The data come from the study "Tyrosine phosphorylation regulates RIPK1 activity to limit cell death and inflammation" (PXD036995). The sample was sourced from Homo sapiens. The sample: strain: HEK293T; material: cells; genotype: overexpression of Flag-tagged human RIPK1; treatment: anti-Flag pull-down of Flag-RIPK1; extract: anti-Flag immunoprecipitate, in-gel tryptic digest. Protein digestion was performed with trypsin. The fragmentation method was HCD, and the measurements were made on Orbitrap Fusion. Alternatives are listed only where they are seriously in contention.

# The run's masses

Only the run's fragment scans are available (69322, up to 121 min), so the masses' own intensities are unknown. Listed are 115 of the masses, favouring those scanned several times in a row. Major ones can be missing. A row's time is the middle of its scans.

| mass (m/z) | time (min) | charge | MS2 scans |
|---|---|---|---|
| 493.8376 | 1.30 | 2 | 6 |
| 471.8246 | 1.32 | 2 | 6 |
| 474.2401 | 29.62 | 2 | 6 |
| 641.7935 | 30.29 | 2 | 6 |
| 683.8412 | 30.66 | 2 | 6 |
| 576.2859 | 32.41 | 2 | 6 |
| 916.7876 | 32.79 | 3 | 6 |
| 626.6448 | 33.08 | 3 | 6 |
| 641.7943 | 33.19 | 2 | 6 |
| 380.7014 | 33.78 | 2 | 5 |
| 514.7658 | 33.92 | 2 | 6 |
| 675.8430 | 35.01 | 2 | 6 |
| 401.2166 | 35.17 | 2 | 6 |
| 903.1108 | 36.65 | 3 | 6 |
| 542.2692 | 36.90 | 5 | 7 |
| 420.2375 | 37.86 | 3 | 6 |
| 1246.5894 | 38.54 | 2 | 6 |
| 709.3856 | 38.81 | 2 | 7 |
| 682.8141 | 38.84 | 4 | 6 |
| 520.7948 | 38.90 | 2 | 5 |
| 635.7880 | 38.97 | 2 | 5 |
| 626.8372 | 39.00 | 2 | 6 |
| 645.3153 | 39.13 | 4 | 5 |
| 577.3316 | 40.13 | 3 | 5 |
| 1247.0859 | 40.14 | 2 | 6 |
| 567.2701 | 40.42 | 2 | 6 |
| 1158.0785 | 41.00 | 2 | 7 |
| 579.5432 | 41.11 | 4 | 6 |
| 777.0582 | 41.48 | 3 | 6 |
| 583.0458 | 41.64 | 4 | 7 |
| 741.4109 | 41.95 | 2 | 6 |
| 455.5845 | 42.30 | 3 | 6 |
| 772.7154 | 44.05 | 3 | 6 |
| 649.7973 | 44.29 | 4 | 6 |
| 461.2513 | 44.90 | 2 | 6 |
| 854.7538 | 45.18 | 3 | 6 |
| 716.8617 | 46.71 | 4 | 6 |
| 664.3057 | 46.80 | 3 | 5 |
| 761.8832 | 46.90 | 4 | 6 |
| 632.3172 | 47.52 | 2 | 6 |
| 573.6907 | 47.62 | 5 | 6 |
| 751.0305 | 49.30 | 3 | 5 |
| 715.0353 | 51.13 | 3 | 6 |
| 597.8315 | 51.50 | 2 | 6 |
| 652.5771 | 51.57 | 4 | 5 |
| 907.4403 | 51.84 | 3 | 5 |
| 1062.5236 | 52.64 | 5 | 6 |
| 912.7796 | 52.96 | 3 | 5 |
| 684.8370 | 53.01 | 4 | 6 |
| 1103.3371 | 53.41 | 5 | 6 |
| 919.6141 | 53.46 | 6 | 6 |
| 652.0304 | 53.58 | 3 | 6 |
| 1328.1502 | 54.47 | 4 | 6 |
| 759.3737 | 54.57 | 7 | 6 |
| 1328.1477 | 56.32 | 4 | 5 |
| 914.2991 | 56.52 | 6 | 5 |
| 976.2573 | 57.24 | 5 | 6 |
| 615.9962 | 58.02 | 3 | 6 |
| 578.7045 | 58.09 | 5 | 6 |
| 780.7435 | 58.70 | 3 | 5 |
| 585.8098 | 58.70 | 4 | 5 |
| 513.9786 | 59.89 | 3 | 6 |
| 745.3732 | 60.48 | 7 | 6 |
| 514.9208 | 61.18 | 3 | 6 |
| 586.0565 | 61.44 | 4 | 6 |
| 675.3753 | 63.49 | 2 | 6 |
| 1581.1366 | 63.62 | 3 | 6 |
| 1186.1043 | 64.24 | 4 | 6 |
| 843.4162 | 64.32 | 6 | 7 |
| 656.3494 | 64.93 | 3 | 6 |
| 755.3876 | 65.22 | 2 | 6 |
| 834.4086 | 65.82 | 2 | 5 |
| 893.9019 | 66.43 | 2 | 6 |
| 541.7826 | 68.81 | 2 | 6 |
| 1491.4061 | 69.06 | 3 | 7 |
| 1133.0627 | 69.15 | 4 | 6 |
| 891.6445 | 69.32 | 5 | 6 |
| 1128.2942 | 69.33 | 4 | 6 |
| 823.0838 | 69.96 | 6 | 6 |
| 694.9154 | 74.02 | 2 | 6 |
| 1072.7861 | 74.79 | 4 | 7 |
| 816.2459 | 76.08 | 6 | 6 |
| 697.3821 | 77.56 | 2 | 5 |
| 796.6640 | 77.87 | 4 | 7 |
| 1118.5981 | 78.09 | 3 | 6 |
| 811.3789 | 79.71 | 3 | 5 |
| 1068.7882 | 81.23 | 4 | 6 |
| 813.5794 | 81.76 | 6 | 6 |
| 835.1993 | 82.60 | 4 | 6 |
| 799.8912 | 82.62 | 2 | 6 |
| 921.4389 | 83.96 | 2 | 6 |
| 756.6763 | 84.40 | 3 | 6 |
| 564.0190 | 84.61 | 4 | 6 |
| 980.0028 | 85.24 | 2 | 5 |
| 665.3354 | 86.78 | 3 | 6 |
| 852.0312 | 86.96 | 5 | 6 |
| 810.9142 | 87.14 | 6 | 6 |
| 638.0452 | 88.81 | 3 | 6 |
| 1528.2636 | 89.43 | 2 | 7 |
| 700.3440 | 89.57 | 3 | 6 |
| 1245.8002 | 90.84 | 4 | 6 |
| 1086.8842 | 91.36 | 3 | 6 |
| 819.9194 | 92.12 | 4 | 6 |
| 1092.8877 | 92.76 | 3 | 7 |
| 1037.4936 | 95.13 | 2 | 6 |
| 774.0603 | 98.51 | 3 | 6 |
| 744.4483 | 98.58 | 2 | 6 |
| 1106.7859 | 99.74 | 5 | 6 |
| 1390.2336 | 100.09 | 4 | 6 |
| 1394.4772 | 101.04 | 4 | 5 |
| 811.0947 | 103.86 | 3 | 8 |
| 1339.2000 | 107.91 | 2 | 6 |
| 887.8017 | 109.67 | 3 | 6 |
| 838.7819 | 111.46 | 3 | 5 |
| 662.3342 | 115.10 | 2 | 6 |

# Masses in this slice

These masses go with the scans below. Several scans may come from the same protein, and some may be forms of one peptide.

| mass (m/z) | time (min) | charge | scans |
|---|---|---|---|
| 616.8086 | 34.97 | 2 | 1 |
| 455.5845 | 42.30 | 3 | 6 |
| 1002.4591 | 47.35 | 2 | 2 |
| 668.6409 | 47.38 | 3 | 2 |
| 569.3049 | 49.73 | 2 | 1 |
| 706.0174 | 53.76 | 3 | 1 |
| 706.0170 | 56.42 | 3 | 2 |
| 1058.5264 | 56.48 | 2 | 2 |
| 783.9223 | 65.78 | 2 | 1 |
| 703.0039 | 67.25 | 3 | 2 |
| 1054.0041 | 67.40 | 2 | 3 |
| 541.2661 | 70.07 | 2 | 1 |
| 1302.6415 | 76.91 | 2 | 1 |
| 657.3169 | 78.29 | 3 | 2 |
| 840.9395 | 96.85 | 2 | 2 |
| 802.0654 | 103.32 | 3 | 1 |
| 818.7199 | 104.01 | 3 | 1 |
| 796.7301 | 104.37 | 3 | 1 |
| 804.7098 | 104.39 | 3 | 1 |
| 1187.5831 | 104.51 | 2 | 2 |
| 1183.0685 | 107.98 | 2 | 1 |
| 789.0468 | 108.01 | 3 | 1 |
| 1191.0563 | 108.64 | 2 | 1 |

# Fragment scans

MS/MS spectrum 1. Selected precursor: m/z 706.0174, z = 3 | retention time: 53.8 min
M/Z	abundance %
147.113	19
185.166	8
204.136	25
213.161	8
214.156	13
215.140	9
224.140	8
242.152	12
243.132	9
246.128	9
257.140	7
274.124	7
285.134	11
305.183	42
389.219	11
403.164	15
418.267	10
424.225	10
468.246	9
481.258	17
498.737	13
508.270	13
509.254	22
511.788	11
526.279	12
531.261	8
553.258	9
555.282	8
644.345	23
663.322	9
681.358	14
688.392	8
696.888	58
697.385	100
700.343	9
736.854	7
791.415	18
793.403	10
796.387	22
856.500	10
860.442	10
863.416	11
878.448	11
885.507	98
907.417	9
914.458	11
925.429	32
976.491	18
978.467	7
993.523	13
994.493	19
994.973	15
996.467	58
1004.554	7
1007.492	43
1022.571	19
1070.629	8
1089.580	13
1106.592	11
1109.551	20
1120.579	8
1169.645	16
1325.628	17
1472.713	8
Putative peptide: KC(cam)LELFSELAEDKENYK [very high]
Protein: Heat shock protein HSP 90-beta (HSP90AB1, P08238)
Ion assignments: 996.467 (y8) | 1007.492 (b8) | 925.429 (y7) | 644.345 (b5) | 796.387 (y6) | 1109.551 (y9) | 147.113 (y1) | 791.415 (b6) | 1325.628 (y11) | 403.164 (C(cam)LE internal) | 681.358 (y5) | 498.737 (y8(2+)) | 914.458 (y15(2+)) | 878.448 (b7) | 860.442 (b7-H2O) | 424.225 (y3) | 553.258 (y4) | 907.417 (y7-H2O) | 663.322 (y11(2+)) | 700.343 (prec-NH3(3+)) | 555.282 (y9(2+)) | 1120.579 (b9) | 531.261 (b4) | 978.467 (y8-H2O) | 736.854 (y12(2+))
Probable co-eluting peptide: QLFHPEQLITGK (2+, m/z 705.89): 204.136 (y2) | 242.152 (b2) | 305.183 (y3) | 389.219 (b3) | 418.267 (y4) | 526.279 (b4) | 885.507 (y8) | 993.523 (b8) | 1022.571 (y9)

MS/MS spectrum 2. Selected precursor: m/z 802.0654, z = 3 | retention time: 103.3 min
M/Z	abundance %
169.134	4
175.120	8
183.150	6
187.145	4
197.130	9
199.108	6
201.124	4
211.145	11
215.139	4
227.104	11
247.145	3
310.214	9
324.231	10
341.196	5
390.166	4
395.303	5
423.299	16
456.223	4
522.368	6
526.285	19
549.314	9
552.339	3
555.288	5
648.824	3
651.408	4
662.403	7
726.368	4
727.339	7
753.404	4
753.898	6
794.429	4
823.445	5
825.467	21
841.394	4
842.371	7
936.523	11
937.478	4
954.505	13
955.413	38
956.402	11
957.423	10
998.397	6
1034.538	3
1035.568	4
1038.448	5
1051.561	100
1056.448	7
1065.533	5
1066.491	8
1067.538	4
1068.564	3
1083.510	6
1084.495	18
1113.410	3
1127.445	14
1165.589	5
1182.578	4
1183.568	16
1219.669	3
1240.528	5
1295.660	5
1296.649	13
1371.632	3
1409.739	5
Putative peptide: no confident match

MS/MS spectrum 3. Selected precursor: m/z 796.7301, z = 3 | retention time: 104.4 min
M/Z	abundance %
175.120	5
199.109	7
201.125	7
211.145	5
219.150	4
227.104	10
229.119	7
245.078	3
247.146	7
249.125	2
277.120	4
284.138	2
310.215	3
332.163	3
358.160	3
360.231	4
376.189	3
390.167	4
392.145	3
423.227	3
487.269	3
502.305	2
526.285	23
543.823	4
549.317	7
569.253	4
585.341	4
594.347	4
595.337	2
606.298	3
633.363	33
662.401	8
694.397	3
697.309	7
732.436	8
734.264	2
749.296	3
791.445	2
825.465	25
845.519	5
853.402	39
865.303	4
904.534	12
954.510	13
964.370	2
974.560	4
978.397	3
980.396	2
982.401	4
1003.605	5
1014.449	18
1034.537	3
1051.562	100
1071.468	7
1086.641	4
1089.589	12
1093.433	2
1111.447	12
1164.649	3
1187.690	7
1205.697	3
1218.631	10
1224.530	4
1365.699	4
Putative peptide: not identified

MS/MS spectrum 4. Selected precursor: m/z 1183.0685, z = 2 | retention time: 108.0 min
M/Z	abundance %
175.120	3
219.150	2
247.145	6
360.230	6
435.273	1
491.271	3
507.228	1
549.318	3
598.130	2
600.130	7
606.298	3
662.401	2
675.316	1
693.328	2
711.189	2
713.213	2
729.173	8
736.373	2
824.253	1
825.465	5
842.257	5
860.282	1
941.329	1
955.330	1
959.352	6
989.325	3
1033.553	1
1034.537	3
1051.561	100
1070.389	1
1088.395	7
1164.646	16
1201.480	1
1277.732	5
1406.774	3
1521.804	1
Putative peptide: VFIMDSC(triox)DELIPEYLNFIR [high]
Protein: Heat shock protein HSP 90-beta (HSP90AB1, P08238)
Ion assignments: 1051.561 (y8) | 1164.646 (y9) | 1088.395 (b9) | 959.352 (b8) | 360.230 (b3) | 247.145 (b2) | 825.465 (y6) | 1277.732 (y10) | 1406.774 (y11) | 491.271 (b4) | 549.318 (y4) | 1034.537 (y8-NH3) | 175.120 (y1) | 606.298 (b5) | 662.401 (y5) | 693.328 (b6) | 219.150 (a2) | 1521.804 (y12) | 435.273 (y3) | 1033.553 (y8-H2O) | 675.316 (b6-H2O) | 507.228 (FIMD internal) | 1070.389 (b9-H2O) | 1201.480 (b10)

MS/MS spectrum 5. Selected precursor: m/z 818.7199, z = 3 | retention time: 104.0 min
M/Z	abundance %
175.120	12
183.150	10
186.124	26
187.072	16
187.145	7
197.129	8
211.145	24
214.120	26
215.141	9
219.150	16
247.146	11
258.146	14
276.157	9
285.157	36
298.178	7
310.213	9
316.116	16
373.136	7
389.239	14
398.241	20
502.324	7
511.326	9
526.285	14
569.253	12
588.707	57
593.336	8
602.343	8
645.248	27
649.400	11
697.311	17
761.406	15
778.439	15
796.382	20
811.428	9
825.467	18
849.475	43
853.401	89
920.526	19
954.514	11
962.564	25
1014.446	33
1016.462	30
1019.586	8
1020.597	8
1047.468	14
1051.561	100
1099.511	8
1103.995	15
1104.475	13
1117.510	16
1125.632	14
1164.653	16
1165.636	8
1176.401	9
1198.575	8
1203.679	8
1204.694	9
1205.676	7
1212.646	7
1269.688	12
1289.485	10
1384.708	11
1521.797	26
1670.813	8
Compared with scan 4, the neutral mass is about 89.02 Da heavier. The peaks in common include that scan's b2, y1, y6, y8, y9 and y12.
Putative peptide: VFIMDS(ph)C(cam)DELIPEYLNFIR [moderate]
Protein: Heat shock protein HSP 90-beta (HSP90AB1, P08238), if the peptide is right
Ion assignments: 1051.561 (y8) | 1521.797 (y12) | 825.467 (y6) | 1164.653 (y9) | 219.150 (a2) | 761.406 (y12(2+)) | 526.285 (y8(2+)) | 175.120 (y1) | 247.146 (b2) | 954.514 (y7)

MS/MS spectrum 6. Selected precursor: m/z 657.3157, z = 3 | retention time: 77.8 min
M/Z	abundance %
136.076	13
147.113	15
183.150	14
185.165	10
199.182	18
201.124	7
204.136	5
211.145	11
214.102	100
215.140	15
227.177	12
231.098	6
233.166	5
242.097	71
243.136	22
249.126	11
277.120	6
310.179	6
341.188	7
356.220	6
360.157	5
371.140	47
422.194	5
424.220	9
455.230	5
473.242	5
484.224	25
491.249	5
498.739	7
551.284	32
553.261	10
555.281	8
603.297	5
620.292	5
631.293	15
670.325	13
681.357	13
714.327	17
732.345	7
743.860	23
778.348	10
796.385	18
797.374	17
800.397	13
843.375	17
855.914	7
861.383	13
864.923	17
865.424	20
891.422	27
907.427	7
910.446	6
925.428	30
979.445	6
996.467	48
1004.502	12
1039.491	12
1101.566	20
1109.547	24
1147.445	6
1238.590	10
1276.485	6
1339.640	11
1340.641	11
Putative peptide: C(cam)LELFS(-h2o)ELAEDKENYK [low]; or C(cam)LE(-h2o)LFSELAEDKENYK [very low]
Protein: Heat shock protein HSP 90-beta (HSP90AB1, P08238)
Ion assignments for the first candidate: 996.467 (y8) | 925.428 (y7) | 1109.547 (y9) | 796.385 (y6) | 714.327 (b6-H2O) | 843.375 (b7-H2O) | 147.113 (y1) | 861.383 (b7) | 681.357 (y5) | 136.076 (immonium Y) | 553.261 (y4) | 1238.590 (y10) | 424.220 (y3) | 555.281 (y9(2+)) | 498.739 (y8(2+)) | 907.427 (y7-H2O) | 732.345 (b6) | 341.188 (y5(2+)) | 356.220 (LEL internal) | 310.179 (y2) | 979.445 (y8-NH3)

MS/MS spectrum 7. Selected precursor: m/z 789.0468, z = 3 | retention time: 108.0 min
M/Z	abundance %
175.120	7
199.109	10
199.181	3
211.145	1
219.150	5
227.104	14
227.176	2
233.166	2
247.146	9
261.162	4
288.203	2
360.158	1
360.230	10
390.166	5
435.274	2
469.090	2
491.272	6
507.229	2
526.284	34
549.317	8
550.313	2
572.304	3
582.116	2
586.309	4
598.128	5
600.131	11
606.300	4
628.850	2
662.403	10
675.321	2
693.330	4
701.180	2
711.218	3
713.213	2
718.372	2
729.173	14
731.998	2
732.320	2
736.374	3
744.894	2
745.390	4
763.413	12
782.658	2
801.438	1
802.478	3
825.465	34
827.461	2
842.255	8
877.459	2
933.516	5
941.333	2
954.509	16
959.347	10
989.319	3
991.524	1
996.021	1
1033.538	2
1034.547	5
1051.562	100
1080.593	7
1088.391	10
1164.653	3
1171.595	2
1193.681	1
The same neutral mass as scan 4, at another charge and at about the same time. The peaks in common include scan 4's b9, y1, y3, y4, y5, y6, y8 and y9.
Putative peptide: VFIMDSC(triox)DELIPEYLNFIR [high]
Protein: Heat shock protein HSP 90-beta (HSP90AB1, P08238)
Ion assignments: 1051.562 (y8) | 825.465 (y6) | 526.284 (y8(2+)) | 954.509 (y7) | 227.104 (PE internal) | 662.403 (y5) | 199.109 (PE-CO internal) | 1088.391 (b9) | 360.230 (b3) | 959.347 (b8) | 247.146 (b2) | 549.317 (y4) | 175.120 (y1) | 491.272 (b4) | 390.166 (PEY internal) | 219.150 (a2) | 693.330 (b6) | 261.162 (FI internal) | 606.300 (b5) | 199.181 (LI-CO internal) | 1164.653 (y9) | 233.166 (FI-CO internal) | 435.274 (y3) | 507.229 (FIMD internal) | 469.090 (DSC(triox)D internal) | 288.203 (y2) | 227.176 (LI internal) | 675.321 (b6-H2O) | 211.145 (IP internal) | 360.158 (IMD internal)

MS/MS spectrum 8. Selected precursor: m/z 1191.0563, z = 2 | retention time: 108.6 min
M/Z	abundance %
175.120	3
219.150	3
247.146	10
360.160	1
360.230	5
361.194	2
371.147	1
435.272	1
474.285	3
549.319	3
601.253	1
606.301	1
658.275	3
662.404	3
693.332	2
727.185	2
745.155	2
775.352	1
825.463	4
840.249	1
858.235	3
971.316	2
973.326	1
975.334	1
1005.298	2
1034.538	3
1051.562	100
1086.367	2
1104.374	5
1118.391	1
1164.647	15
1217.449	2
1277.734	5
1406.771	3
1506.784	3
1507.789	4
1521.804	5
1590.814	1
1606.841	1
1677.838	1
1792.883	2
Compared with scan 4, the neutral mass is about 15.98 Da heavier. Recurring here: scan 4's y4, y5, y6, y8, y9, y10, y11 and y12. Shifted by that mass: scan 4's b8 to 975.334.
Putative peptide: VFIM(ox)DSC(triox)DELIPEYLNFIR [high]
Protein: Heat shock protein HSP 90-beta (HSP90AB1, P08238)
Ion assignments: 1051.562 (y8) | 1164.647 (y9) | 247.146 (b2) | 1521.804 (y12) | 1277.734 (y10) | 360.230 (b3) | 825.463 (y6) | 175.120 (y1) | 219.150 (a2) | 1406.771 (y11) | 1034.538 (y8-NH3) | 549.319 (y4) | 662.404 (y5) | 1086.367 (b9-H2O) | 435.272 (y3) | 975.334 (b8)

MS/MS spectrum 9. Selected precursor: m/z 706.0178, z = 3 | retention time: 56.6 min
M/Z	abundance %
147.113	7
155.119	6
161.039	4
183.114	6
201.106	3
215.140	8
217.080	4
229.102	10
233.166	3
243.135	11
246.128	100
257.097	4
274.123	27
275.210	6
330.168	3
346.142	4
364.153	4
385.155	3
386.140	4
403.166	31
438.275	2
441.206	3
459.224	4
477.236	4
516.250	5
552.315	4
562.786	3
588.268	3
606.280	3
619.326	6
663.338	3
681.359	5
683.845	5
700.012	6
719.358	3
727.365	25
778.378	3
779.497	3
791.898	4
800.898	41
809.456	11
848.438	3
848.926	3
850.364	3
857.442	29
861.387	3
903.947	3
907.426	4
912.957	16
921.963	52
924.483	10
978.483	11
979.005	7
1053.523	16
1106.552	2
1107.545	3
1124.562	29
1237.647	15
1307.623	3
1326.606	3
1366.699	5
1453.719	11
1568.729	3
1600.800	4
Putative peptide: C(cam)LELFSELAEDKENYKK [very high]
Protein: Heat shock protein HSP 90-beta (HSP90AB1, P08238)
Ion assignments: 246.128 (a2) | 921.963 (y15(2+)) | 800.898 (y13(2+)) | 403.166 (b3) | 857.442 (y14(2+)) | 1124.562 (y9) | 274.123 (b2) | 727.365 (y12(2+)) | 912.957 (y15-H2O(2+)) | 1053.523 (y8) | 1237.647 (y10) | 809.456 (y6) | 243.135 (LE internal) | 1453.719 (y12) | 924.483 (y7) | 215.140 (LE-CO internal) | 147.113 (y1) | 700.012 (prec-H2O(3+)) | 619.326 (y10(2+)) | 275.210 (y2) | 683.845 (y11(2+)) | 516.250 (b4) | 1366.699 (y11) | 681.359 (y5) | 791.898 (y13-H2O(2+)) | 552.315 (y4) | 346.142 (FSE-H2O internal) | 364.153 (FSE internal) | 477.236 (ELFS internal) | 1600.800 (y13) | 562.786 (y9(2+)) | 861.387 (b7-H2O) | 330.168 (SEL internal) | 848.926 (y14-NH3(2+)) | 385.155 (b3-H2O) | 1107.545 (y9-NH3) | 848.438 (y14-H2O(2+)) | 438.275 (y3) | 1106.552 (y9-H2O)

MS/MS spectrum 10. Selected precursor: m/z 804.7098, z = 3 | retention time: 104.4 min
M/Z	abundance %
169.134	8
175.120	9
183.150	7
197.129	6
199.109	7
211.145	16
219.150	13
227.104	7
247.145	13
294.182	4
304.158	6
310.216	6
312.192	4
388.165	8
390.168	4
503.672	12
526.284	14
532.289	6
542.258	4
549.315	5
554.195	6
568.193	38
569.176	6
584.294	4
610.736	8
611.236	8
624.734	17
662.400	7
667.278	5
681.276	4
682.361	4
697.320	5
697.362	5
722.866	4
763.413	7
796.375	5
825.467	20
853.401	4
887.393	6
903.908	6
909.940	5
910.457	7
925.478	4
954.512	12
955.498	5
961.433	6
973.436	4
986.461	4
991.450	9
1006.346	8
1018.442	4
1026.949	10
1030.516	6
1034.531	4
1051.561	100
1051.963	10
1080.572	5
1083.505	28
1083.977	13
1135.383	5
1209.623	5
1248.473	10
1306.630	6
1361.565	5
Compared with scan 4, the neutral mass is about 46.99 Da heavier. Shared peaks include that scan's b2, y1, y4, y5, y6 and y8. Shifted by that mass: that scan's b8 to 1006.346, b9 to 1135.383, b10 to 1248.473.
Putative peptide: VFIMDSC(cam)DELIPEYLNFIR with a potassium ion in place of a proton (+37.956 Da) (unlocalised) [high]
Protein: Heat shock protein HSP 90-beta (HSP90AB1, P08238)
Ion assignments: 1051.561 (y8) | 1083.505 (y17(2+)) | 825.467 (y6) | 211.145 (IP internal) | 526.284 (y8(2+)) | 219.150 (a2) | 247.145 (b2) | 954.512 (y7) | 1248.473 (b10) | 1026.949 (y16(2+)) | 175.120 (y1) | 1006.346 (b8) | 183.150 (IP-CO internal) | 227.104 (PE internal) | 199.109 (PE-CO internal) | 662.400 (y5) | 961.433 (y15(2+)) | 903.908 (y14(2+)) | 532.289 (y4-NH3) | 549.315 (y4) | 1361.565 (b11) | 1135.383 (b9) | 1018.442 (y16-NH3(2+)) | 390.168 (PEY internal) | 1034.531 (y8-NH3)

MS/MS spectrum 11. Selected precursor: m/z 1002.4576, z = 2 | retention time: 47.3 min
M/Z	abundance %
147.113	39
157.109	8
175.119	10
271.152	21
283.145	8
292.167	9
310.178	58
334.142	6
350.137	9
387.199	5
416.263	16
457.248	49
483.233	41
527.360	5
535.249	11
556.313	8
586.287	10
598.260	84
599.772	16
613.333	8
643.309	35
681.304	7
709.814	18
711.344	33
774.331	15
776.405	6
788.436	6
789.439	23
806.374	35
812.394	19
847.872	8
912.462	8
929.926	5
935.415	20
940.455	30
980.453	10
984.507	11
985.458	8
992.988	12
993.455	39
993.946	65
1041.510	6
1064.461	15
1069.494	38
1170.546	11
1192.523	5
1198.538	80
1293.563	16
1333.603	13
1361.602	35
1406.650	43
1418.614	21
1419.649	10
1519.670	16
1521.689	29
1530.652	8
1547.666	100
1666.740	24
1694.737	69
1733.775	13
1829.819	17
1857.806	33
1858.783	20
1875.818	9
Putative peptide: RNPDDITQEEYGEFYK [very high]
Protein: Heat shock protein HSP 90-beta (HSP90AB1, P08238)
Ion assignments: 1547.666 (b13) | 598.260 (b5) | 1198.538 (b10) | 1694.737 (b14) | 993.946 (prec-NH3(2+)) | 310.178 (y2) | 457.248 (y3) | 1406.650 (y11) | 483.233 (b4) | 993.455 (prec-H2O(2+)) | 147.113 (y1) | 1069.494 (b9) | 1361.602 (b11) | 806.374 (y6) | 643.309 (y5) | 1857.806 (b15) | 711.344 (b6) | 940.455 (b8) | 1521.689 (y12) | 1666.740 (a14) | 271.152 (b2) | 1418.614 (b12) | 935.415 (y7) | 812.394 (b7) | 709.814 (b12(2+)) | 1293.563 (y10) | 1519.670 (a13) | 599.772 (b10(2+)) | 1064.461 (y8) | 774.331 (b13(2+)) | 1733.775 (y14) | 1333.603 (a11) | 1170.546 (a10) | 535.249 (b9(2+)) | 586.287 (y4) | 350.137 (EYG internal) | 292.167 (y2-H2O) | 912.462 (a8) | 1530.652 (b13-NH3) | 847.872 (b14(2+)) | 681.304 (b11(2+)) | 334.142 (GEF internal) | 1192.523 (y9)

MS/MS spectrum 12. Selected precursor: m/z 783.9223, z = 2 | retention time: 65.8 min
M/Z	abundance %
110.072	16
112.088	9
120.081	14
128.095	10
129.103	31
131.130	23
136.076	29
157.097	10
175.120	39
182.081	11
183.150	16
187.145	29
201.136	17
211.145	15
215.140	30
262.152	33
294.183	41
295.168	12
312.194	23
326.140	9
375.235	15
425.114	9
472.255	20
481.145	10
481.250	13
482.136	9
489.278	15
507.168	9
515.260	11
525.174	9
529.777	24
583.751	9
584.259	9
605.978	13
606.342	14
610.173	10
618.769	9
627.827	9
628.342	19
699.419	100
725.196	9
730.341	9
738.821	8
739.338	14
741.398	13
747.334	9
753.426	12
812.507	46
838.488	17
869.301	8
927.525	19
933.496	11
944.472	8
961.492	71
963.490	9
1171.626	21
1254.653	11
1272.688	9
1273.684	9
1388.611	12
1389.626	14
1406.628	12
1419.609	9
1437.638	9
Putative peptide: KHSQFIGYPITLY [low]; or KHSQFLGYPITLY [low]
Protein: Heat shock protein HSP 90-beta (HSP90AB1, P08238) (or a close relative)
Ion assignments for the first candidate: 961.492 (b8) | 294.183 (PIT-H2O internal) | 136.076 (immonium Y) | 529.777 (b9(2+)) | 312.194 (PIT internal) | 1171.626 (b10) | 110.072 (immonium H) | 120.081 (immonium F) | 606.342 (y5) | 741.398 (b6) | 481.250 (b4) | 295.168 (y2) | 933.496 (a8) | 182.081 (y1) | 1254.653 (b11-H2O) | 1273.684 (b11 isotope) | 1272.688 (b11) | 627.827 (b11-H2O(2+)) | 944.472 (b8-NH3)

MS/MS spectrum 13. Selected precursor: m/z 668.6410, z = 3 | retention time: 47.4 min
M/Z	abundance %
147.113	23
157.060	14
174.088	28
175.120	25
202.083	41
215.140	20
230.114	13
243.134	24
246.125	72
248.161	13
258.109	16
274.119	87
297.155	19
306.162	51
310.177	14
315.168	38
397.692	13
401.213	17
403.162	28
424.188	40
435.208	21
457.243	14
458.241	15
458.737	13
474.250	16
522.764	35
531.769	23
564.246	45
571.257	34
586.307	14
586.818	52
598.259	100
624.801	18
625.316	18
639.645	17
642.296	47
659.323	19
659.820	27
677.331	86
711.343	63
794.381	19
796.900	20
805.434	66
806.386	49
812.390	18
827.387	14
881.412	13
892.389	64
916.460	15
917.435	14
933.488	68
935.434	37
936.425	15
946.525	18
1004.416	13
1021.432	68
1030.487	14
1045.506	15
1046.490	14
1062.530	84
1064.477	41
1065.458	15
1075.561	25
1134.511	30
Same neutral mass as scan 11, at another charge and at about the same time. Recurring here: scan 11's b5, b6, b7, y1, y2, y3 and y6.
Putative peptide: RNPDDITQEEYGEFYK [very high]
Protein: Heat shock protein HSP 90-beta (HSP90AB1, P08238)
Ion assignments: 598.259 (b5) | 711.343 (b6) | 806.386 (y6) | 147.113 (y1) | 794.381 (b7-H2O) | 812.390 (b7) | 310.177 (y2) | 457.243 (y3) | 397.692 (b7-H2O(2+))

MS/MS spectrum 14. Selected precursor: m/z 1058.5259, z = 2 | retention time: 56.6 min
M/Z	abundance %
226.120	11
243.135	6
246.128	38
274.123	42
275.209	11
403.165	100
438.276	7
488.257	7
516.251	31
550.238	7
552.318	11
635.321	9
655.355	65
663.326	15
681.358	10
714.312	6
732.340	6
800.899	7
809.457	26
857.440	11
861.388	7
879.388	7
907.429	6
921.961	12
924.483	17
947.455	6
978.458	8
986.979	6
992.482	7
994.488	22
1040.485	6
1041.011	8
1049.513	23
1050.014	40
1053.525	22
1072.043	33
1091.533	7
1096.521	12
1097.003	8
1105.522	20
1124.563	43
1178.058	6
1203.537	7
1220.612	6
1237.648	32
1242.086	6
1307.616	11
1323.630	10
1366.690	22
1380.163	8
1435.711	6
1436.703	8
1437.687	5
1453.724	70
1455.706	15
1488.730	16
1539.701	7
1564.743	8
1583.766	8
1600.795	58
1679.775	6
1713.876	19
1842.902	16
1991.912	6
The same neutral mass as scan 9, at another charge and at about the same time. Recurring here: that scan's y9, y10, y11, y12, y13, y13(2+), y14(2+) and y15(2+).
Putative peptide: C(cam)LELFSELAEDKENYKK [very high]
Protein: Heat shock protein HSP 90-beta (HSP90AB1, P08238)
Ion assignments: 403.165 (b3) | 1453.724 (y12) | 1600.795 (y13) | 1124.563 (y9) | 274.123 (b2) | 1050.014 (prec-NH3(2+)) | 246.128 (a2) | 1237.648 (y10) | 516.251 (b4) | 809.457 (y6) | 1049.513 (prec-H2O(2+)) | 1053.525 (y8) | 1366.690 (y11) | 1713.876 (y14) | 924.483 (y7) | 1842.902 (y15) | 663.326 (b5) | 921.961 (y15(2+)) | 857.440 (y14(2+)) | 275.209 (y2) | 552.318 (y4) | 681.358 (y5) | 635.321 (a5) | 1583.766 (y13-NH3) | 1436.703 (y12-NH3) | 1564.743 (b13) | 800.899 (y13(2+)) | 879.388 (b7) | 861.388 (b7-H2O) | 992.482 (b8) | 438.276 (y3) | 488.257 (a4) | 1435.711 (y12-H2O) | 732.340 (b6-H2O) | 1220.612 (y10-NH3) | 243.135 (LE internal)

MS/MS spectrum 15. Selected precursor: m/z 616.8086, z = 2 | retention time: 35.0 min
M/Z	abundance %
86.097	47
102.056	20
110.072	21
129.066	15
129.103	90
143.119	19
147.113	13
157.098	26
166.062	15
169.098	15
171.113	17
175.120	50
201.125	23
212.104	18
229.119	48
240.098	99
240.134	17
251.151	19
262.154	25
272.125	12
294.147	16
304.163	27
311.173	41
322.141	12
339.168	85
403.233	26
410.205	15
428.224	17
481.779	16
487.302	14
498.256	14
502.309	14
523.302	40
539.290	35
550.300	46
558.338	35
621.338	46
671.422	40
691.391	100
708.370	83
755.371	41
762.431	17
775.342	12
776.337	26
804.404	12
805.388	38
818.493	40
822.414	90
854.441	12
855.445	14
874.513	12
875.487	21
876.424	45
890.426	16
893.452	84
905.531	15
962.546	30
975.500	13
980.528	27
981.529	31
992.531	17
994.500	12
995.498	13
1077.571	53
Putative peptide: no peptide assigned

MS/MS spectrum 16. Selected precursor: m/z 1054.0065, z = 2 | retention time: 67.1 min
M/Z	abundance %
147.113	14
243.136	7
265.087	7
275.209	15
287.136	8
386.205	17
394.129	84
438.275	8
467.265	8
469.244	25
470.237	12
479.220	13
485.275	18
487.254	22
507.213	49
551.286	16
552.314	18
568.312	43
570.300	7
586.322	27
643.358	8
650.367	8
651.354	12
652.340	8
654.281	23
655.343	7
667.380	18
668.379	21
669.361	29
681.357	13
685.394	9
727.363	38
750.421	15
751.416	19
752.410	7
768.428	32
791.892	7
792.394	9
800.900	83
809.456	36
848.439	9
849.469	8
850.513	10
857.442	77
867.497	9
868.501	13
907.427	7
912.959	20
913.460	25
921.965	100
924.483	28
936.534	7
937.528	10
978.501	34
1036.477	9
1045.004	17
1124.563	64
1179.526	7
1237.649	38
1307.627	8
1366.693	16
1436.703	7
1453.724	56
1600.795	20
Compared with scan 9, this peptide measures about 9.03 Da lighter. The peaks in common include scan 9's y10, y11, y12, y12(2+), y13, y13(2+), y14(2+) and y15(2+). Moved by the same mass: that scan's b2 to 265.087, b3 to 394.129, b4 to 507.213.
Putative peptide: C(triox)LELFSELAEDKENYKK [high]
Protein: Heat shock protein HSP 90-beta (HSP90AB1, P08238)
Ion assignments: 921.965 (y15(2+)) | 394.129 (b3) | 800.900 (y13(2+)) | 857.442 (y14(2+)) | 1124.563 (y9) | 1453.724 (y12) | 507.213 (b4) | 727.363 (y12(2+)) | 1237.649 (y10) | 809.456 (y6) | 978.501 (y16(2+)) | 924.483 (y7) | 913.460 (y15-H2O(2+) isotope) | 654.281 (b5) | 1600.795 (y13) | 912.959 (y15-H2O(2+)) | 552.314 (y4) | 1045.004 (prec-H2O(2+)) | 1366.693 (y11) | 275.209 (y2) | 147.113 (y1) | 681.357 (y5) | 479.220 (a4) | 848.439 (y14-H2O(2+)) | 792.394 (y13-NH3(2+)) | 1036.477 (b9-H2O) | 438.275 (y3) | 243.136 (LE internal) | 1436.703 (y12-NH3) | 791.892 (y13-H2O(2+)) | 265.087 (b2)

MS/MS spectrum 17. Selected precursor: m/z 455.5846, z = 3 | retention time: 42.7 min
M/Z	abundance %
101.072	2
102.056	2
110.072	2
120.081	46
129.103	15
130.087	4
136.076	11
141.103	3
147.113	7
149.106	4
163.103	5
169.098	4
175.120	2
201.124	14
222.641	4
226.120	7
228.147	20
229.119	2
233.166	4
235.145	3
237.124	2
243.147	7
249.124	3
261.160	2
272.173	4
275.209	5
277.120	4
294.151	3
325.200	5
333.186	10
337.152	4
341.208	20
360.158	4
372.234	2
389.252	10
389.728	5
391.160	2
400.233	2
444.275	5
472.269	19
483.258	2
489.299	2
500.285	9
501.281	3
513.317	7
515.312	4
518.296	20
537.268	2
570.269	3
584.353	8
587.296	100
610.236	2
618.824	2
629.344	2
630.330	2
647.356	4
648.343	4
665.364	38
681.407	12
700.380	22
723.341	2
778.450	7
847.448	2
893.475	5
Putative peptide: RAPFDLFENKK [very high]
Protein: Heat shock protein HSP 90-beta (HSP90AB1, P08238) (or a close relative)
Ion assignments: 587.296 (b5) | 120.081 (immonium F) | 665.364 (y5) | 700.380 (b6) | 518.296 (y4) | 228.147 (b2) | 472.269 (b4) | 129.103 (y1-H2O) | 333.186 (y5(2+)) | 389.252 (y3) | 500.285 (y4-H2O) | 778.450 (y6) | 243.147 (NK internal) | 147.113 (y1) | 163.103 (b3(2+)) | 325.200 (b3) | 389.728 (y6(2+)) | 893.475 (y7) | 275.209 (y2) | 444.275 (a4) | 277.120 (FE internal) | 169.098 (AP internal) | 647.356 (y5-H2O) | 130.087 (y1-NH3) | 360.158 (PFD internal) | 233.166 (LF-CO internal) | 648.343 (y5-NH3) | 141.103 (AP-CO internal) | 570.269 (b5-NH3) | 294.151 (b5(2+)) | 249.124 (FE-CO internal) | 847.448 (b7) | 261.160 (LF internal) | 391.160 (FEN internal) | 102.056 (immonium E)
Probable co-eluting peptide: DLPAIQPR (2+, m/z 455.26): 175.120 (y1) | 229.119 (b2) | 272.173 (y2) | 400.233 (y3) | 513.317 (y4) | 584.353 (y5) | 681.407 (y6)

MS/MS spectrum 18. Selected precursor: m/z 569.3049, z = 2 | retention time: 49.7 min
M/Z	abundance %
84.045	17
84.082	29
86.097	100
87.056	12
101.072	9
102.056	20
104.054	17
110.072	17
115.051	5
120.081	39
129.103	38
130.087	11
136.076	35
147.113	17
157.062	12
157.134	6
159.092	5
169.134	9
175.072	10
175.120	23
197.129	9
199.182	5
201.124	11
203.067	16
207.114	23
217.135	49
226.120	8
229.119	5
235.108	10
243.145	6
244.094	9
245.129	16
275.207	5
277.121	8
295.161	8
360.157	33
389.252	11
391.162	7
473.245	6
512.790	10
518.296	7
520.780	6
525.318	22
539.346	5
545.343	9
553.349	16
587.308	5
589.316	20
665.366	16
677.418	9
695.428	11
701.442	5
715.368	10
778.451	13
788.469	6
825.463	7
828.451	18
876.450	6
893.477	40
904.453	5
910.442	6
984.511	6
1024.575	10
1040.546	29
Against scan 17, the neutral mass is about 227.14 Da lighter. Shared peaks include scan 17's y1, y2, y3, y4, y5, y6 and y7. Moved by the same mass: scan 17's b4 to 245.129 (b2 here), b5 to 360.157 (b3 here), b6 to 473.245 (b4 here).
Putative peptide: PFDLFENKK [very high]
Protein: Heat shock protein HSP 90-beta (HSP90AB1, P08238) (or a close relative)
Ion assignments: 86.097 (immonium L/I) | 217.135 (a2) | 893.477 (y7) | 120.081 (immonium F) | 129.103 (y1-H2O) | 360.157 (b3) | 84.082 (immonium K-NH3) | 1040.546 (y8) | 102.056 (immonium E) | 84.045 (immonium E-H2O) | 147.113 (y1) | 665.366 (y5) | 245.129 (b2) | 778.451 (y6) | 87.056 (immonium N) | 201.124 (DL-CO internal) | 130.087 (y1-NH3) | 389.252 (y3) | 244.094 (EN internal) | 277.121 (FE internal) | 518.296 (y4) | 391.162 (FEN internal) | 876.450 (y7-NH3) | 473.245 (b4) | 520.780 (y8(2+)) | 243.145 (NK internal) | 275.207 (y2) | 229.119 (DL internal)

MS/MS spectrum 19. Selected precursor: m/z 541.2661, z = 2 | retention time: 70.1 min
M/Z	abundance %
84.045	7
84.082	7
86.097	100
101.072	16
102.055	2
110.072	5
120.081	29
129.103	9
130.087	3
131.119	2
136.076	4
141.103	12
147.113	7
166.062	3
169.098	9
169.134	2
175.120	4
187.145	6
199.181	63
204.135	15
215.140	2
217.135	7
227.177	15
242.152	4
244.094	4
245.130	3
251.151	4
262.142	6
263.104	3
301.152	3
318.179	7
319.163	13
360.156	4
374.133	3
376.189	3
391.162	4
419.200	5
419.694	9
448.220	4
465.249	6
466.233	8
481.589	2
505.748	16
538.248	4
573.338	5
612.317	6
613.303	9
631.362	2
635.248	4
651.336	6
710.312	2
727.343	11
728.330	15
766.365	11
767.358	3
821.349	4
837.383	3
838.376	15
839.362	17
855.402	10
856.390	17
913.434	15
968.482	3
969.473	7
Putative peptide: APFDLFEN(deam)K [very high]
Protein: Heat shock protein HSP 90-beta (HSP90AB1, P08238) (or a close relative)
Ion assignments: 86.097 (immonium L/I) | 120.081 (immonium F) | 505.748 (y8(2+)) | 913.434 (y7) | 141.103 (a2) | 766.365 (y6) | 129.103 (y1-H2O) | 169.098 (b2) | 147.113 (y1) | 84.045 (immonium E-H2O) | 84.082 (immonium K-NH3) | 262.142 (y2) | 651.336 (y5) | 360.156 (PFD internal) | 538.248 (y4) | 448.220 (y7-H2O(2+)) | 130.087 (y1-NH3) | 376.189 (FDL internal) | 102.055 (immonium E)

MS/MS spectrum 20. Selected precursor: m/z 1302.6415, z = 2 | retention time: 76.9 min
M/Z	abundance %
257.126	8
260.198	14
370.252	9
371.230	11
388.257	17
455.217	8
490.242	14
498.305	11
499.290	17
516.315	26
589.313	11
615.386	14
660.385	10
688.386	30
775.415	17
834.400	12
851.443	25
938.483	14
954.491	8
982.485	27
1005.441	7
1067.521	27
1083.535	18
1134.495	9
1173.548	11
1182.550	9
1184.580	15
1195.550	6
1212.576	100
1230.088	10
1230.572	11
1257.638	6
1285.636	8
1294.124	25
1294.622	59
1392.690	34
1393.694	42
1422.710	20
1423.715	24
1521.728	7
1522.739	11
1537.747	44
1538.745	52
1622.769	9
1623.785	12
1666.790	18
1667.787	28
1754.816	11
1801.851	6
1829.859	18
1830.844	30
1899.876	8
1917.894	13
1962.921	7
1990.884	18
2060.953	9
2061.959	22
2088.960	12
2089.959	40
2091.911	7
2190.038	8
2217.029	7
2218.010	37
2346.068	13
Putative peptide: RGFEVVYMTEPIDEYC(cam)VQQLK [very high]
Protein: Heat shock protein HSP 90-beta (HSP90AB1, P08238)
Ion assignments: 1212.576 (b10) | 1294.622 (prec-NH3(2+) isotope) | 1538.745 (b13 isotope) | 1537.747 (b13) | 1393.694 (y11 isotope) | 1392.690 (y11) | 688.386 (b6) | 1667.787 (b14 isotope) | 1067.521 (y8) | 982.485 (b8) | 516.315 (y4) | 851.443 (b7) | 1294.124 (prec-NH3(2+)) | 1423.715 (b12 isotope) | 2061.959 (a17 isotope) | 1422.710 (b12) | 1829.859 (b15) | 1083.535 (b9) | 1666.790 (b14) | 388.257 (y3) | 775.415 (y6) | 499.290 (y4-NH3) | 1184.580 (a10) | 260.198 (y2) | 490.242 (b4) | 615.386 (y5) | 938.483 (y7) | 2088.960 (b17) | 1623.785 (y13 isotope) | 589.313 (b5) | 371.230 (y3-NH3) | 498.305 (y4-H2O) | 1522.739 (y12 isotope) | 660.385 (a6) | 2060.953 (a17) | 1622.769 (y13) | 1182.550 (y9) | 455.217 (EPID internal) | 1899.876 (y15-NH3) | 257.126 (QQ internal) | 954.491 (a8) | 2217.029 (b18) | 1521.728 (y12) | 1801.851 (a15) | 1195.550 (b10-NH3)

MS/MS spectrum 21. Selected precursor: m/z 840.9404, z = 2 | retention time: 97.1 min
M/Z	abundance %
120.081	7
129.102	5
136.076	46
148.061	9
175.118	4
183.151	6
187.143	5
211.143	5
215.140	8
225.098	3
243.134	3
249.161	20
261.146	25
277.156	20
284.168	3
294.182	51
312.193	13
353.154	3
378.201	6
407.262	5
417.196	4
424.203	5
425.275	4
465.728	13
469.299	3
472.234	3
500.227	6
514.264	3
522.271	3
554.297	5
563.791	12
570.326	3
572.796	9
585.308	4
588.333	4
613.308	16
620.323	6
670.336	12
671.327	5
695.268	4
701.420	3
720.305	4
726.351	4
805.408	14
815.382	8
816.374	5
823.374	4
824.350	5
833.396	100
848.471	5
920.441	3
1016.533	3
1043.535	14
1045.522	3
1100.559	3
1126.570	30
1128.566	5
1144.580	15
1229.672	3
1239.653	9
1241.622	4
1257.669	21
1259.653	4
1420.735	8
Putative peptide: HSQFIGYPITLYLE [low]; or HSQFLGYPITLYLE [low]
Protein: Heat shock protein HSP 90-beta (HSP90AB1, P08238) (or a close relative)
Ion assignments for the first candidate: 833.396 (b7) | 294.182 (PIT-H2O internal) | 136.076 (immonium Y) | 1126.570 (b10-H2O) | 261.146 (y2) | 1257.669 (b11) | 249.161 (LY-CO internal) | 277.156 (LY internal) | 613.308 (b5) | 1144.580 (b10) | 1043.535 (b9) | 312.193 (PIT internal) | 465.728 (b8(2+)) | 563.791 (b10-H2O(2+)) | 670.336 (b6) | 148.061 (y1) | 1239.653 (b11-H2O) | 572.796 (b10(2+)) | 1420.735 (b12) | 815.382 (b7-H2O) | 215.140 (IT internal) | 120.081 (immonium F) | 620.323 (y5-H2O) | 500.227 (b4) | 183.151 (PI-CO internal) | 378.201 (TLY internal) | 816.374 (b7-NH3) | 424.203 (y3) | 848.471 (y7) | 211.143 (PI internal) | 187.143 (IT-CO internal) | 425.275 (PITL internal) | 417.196 (b7(2+)) | 225.098 (b2) | 243.134 (y2-H2O) | 1229.672 (a11) | 353.154 (b3) | 522.271 (b9(2+)) | 472.234 (a4) | 701.420 (PITLYL internal)

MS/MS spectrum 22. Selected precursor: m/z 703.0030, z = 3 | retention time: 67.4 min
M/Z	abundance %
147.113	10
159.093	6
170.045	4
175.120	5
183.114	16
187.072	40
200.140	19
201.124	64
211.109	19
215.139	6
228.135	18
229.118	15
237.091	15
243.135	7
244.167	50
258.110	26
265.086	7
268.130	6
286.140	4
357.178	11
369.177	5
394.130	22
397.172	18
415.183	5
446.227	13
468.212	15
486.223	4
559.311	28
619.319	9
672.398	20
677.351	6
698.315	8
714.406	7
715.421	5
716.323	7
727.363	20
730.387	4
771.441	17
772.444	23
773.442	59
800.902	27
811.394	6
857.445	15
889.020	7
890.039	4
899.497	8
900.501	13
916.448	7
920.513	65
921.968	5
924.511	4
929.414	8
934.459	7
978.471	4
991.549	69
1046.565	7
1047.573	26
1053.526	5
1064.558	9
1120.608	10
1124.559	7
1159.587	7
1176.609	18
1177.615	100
Putative peptide: C(triox)LELFSELAEDKENYKK [low]
Protein: Heat shock protein HSP 90-beta (HSP90AB1, P08238), if the peptide is right
Ion assignments: 800.902 (y13(2+)) | 394.130 (b3) | 727.363 (y12(2+)) | 857.445 (y14(2+)) | 237.091 (a2) | 147.113 (y1) | 619.319 (y10(2+)) | 1124.559 (y9) | 265.086 (b2) | 1053.526 (y8) | 921.968 (y15(2+))

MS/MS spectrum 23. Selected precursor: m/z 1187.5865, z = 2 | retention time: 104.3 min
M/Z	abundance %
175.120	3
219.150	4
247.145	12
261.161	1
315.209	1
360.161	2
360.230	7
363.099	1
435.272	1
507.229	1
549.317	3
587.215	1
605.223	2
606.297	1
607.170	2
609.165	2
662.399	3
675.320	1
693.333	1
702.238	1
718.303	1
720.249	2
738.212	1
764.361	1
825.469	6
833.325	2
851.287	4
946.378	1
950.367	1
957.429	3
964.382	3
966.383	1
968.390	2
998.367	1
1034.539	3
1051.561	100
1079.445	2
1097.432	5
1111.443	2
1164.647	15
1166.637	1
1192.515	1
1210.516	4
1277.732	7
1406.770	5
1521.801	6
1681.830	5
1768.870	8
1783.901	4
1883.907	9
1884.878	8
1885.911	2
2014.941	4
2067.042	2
Against scan 4, the neutral mass is about 9.04 Da heavier. Recurring here: that scan's y4, y5, y6, y8, y9, y10, y11 and y12. Moved by the same mass: scan 4's b8 to 968.390, b9 to 1097.432, b10 to 1210.516.
Putative peptide: VFIMDSC(cam)DELIPEYLNFIR [very high]
Protein: Heat shock protein HSP 90-beta (HSP90AB1, P08238)
Ion assignments: 1051.561 (y8) | 1164.647 (y9) | 247.145 (b2) | 1883.907 (y15) | 1768.870 (y14) | 1277.732 (y10) | 360.230 (b3) | 825.469 (y6) | 1521.801 (y12) | 1097.432 (b9) | 1406.770 (y11) | 1681.830 (y13) | 2014.941 (y16) | 1210.516 (b10) | 219.150 (a2) | 549.317 (y4) | 662.399 (y5) | 1034.539 (y8-NH3) | 175.120 (y1) | 968.390 (b8) | 360.161 (IMD internal) | 606.297 (b5) | 1192.515 (b10-H2O) | 435.272 (y3) | 675.320 (b6-H2O) | 507.229 (FIMD internal) | 693.333 (b6) | 363.099 (DSC(cam) internal) | 764.361 (PEYLNF internal) | 261.161 (FI internal)

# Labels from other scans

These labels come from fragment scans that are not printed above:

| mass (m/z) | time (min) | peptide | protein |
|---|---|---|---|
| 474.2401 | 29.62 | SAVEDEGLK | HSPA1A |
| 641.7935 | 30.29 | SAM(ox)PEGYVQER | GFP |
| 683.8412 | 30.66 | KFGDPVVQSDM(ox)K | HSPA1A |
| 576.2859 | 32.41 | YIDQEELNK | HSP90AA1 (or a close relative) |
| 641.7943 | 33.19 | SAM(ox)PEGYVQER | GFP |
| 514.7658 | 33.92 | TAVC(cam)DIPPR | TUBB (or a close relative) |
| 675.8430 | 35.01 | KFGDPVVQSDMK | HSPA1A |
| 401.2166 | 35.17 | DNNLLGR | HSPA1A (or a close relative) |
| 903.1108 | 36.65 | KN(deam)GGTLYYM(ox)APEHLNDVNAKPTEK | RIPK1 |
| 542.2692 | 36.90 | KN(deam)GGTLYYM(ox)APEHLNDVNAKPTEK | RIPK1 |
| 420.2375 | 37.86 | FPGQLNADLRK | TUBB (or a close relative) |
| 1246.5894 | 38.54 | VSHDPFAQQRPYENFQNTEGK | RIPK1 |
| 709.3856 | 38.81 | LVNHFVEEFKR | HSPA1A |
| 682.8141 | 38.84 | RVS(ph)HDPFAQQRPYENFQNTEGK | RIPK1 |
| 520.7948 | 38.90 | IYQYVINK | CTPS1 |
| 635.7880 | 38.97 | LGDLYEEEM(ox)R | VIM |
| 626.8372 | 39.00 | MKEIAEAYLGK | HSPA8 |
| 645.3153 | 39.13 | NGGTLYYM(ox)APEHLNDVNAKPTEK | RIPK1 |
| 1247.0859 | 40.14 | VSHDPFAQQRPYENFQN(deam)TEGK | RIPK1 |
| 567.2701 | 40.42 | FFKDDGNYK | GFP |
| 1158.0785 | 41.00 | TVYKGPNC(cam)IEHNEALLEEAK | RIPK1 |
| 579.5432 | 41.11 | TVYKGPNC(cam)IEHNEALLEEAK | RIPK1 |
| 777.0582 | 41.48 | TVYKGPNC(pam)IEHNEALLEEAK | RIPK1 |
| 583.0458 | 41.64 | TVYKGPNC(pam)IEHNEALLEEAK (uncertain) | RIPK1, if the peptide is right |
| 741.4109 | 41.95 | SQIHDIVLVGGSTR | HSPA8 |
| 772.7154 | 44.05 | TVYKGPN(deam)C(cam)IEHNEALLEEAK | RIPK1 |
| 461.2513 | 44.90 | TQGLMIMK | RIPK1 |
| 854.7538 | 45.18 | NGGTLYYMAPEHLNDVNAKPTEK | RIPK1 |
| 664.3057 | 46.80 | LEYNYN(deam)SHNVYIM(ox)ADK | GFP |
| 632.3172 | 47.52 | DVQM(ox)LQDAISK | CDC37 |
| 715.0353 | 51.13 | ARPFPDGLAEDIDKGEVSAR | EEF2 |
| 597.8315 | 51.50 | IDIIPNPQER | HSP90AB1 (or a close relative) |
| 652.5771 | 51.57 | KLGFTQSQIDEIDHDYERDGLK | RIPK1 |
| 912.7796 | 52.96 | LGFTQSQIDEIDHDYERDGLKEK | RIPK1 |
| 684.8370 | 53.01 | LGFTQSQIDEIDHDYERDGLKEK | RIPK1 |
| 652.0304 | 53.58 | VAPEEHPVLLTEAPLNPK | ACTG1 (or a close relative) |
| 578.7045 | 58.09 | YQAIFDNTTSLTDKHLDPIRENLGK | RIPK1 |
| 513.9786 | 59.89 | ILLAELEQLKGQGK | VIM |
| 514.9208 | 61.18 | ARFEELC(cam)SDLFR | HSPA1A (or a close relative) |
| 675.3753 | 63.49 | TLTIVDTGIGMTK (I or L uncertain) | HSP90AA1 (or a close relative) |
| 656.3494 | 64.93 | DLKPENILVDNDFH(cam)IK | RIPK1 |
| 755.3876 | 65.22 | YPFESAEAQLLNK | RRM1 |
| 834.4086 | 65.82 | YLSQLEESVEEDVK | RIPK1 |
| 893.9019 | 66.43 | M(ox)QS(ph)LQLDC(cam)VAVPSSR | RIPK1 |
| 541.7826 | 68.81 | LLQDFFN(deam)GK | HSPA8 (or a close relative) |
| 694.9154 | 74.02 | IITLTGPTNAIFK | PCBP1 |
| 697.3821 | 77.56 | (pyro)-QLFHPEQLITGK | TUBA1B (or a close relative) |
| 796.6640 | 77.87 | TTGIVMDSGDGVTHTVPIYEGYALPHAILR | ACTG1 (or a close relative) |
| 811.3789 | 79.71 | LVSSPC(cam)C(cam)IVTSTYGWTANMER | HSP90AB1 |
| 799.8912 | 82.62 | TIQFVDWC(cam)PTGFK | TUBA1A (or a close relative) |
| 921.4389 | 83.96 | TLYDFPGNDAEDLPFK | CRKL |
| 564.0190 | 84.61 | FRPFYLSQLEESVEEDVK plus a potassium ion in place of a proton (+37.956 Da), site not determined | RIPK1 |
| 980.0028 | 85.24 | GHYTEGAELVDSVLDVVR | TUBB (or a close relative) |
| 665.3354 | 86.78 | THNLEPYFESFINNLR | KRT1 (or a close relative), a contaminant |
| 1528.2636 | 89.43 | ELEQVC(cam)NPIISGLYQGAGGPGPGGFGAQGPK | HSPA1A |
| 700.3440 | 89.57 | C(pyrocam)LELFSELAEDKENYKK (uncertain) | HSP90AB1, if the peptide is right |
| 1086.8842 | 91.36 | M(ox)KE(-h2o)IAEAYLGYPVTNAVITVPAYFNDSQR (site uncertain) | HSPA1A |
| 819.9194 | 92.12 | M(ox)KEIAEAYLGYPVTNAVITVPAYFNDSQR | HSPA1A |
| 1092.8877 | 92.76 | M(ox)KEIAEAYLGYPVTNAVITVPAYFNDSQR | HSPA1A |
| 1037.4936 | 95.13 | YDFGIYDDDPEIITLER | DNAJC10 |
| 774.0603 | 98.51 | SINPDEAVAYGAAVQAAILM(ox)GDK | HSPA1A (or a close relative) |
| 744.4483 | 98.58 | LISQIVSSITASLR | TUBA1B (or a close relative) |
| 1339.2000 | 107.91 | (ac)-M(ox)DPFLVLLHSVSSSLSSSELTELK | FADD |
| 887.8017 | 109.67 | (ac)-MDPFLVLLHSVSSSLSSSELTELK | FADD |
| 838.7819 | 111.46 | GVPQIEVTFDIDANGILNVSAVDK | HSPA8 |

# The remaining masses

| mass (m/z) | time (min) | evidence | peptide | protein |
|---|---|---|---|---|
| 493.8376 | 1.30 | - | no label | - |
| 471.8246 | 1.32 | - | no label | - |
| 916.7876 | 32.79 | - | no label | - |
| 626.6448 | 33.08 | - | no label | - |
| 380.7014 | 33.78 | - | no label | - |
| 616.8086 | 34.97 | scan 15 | no label | - |
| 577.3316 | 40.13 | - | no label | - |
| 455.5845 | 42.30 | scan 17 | RAPFDLFENKK | HSP90AB1 (or a close relative) |
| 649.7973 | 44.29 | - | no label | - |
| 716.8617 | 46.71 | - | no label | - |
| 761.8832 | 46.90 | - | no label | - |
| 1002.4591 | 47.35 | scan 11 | RNPDDITQEEYGEFYK | HSP90AB1 |
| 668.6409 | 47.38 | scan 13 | RNPDDITQEEYGEFYK | HSP90AB1 |
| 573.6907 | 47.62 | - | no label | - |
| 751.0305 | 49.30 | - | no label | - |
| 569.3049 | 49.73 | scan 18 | PFDLFENKK | HSP90AB1 (or a close relative) |
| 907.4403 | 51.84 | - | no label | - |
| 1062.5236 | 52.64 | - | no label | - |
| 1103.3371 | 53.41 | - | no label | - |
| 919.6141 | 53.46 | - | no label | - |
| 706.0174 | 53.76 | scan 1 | KC(cam)LELFSELAEDKENYK | HSP90AB1 |
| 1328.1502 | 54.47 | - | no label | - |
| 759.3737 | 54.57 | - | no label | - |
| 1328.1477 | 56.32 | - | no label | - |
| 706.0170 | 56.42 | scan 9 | C(cam)LELFSELAEDKENYKK | HSP90AB1 |
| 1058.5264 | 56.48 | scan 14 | C(cam)LELFSELAEDKENYKK | HSP90AB1 |
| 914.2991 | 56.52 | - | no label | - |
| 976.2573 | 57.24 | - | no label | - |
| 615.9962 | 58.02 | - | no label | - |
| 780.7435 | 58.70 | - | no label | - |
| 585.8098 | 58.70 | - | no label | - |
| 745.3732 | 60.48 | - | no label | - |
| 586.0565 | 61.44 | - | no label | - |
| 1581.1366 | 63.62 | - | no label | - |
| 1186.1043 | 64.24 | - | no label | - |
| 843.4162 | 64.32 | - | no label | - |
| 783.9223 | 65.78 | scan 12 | KHSQFIGYPITLY (I or L uncertain) | HSP90AB1 (or a close relative) |
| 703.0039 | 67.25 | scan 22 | C(triox)LELFSELAEDKENYKK (only a guess) | HSP90AB1, if the peptide is right |
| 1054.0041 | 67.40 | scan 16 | C(triox)LELFSELAEDKENYKK | HSP90AB1 |
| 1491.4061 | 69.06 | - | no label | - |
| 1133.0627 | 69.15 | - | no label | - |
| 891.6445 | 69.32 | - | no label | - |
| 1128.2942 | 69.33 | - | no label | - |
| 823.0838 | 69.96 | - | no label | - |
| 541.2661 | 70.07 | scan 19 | APFDLFEN(deam)K | HSP90AB1 (or a close relative) |
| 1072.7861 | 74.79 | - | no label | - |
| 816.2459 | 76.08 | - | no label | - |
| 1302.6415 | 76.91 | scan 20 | RGFEVVYMTEPIDEYC(cam)VQQLK | HSP90AB1 |
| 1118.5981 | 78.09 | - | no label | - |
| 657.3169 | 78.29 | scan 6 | C(cam)LELFS(-h2o)ELAEDKENYK (site uncertain) | HSP90AB1 |
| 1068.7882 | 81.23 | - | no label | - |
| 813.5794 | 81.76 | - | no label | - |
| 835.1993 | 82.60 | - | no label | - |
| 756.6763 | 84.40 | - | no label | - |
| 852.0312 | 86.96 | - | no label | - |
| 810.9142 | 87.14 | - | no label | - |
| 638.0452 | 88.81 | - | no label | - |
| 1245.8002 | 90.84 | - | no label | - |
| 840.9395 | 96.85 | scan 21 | HSQFIGYPITLYLE (I or L uncertain) | HSP90AB1 (or a close relative) |
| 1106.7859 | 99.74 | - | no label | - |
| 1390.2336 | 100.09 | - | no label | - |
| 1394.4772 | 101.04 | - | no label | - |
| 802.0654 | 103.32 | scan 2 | no label | - |
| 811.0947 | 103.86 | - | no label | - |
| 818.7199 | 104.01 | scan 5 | VFIMDS(ph)C(cam)DELIPEYLNFIR (uncertain) | HSP90AB1, if the peptide is right |
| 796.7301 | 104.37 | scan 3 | no label | - |
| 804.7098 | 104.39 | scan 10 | VFIMDSC(cam)DELIPEYLNFIR and a potassium ion in place of a proton (+37.956 Da), position not fixed by the fragments | HSP90AB1 |
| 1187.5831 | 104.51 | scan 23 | VFIMDSC(cam)DELIPEYLNFIR | HSP90AB1 |
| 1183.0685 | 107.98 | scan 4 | VFIMDSC(triox)DELIPEYLNFIR | HSP90AB1 |
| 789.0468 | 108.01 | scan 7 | VFIMDSC(triox)DELIPEYLNFIR | HSP90AB1 |
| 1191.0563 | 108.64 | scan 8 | VFIM(ox)DSC(triox)DELIPEYLNFIR | HSP90AB1 |
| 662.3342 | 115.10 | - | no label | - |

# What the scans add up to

- Scans 1, 4, 6, 7, 8, 9, 10, 11, 12, 13, 14, 16, 17, 18, 19, 20, 21 and 23: 11 peptides of Heat shock protein HSP 90-beta (HSP90AB1, P08238). These scans cover residues 204-218, 291-306, 338-348, 360-378, 411-428 and 506-526 of its 724 residues. 5 of the peptides could also come from a close relative. Scans 5 and 22 may belong here too.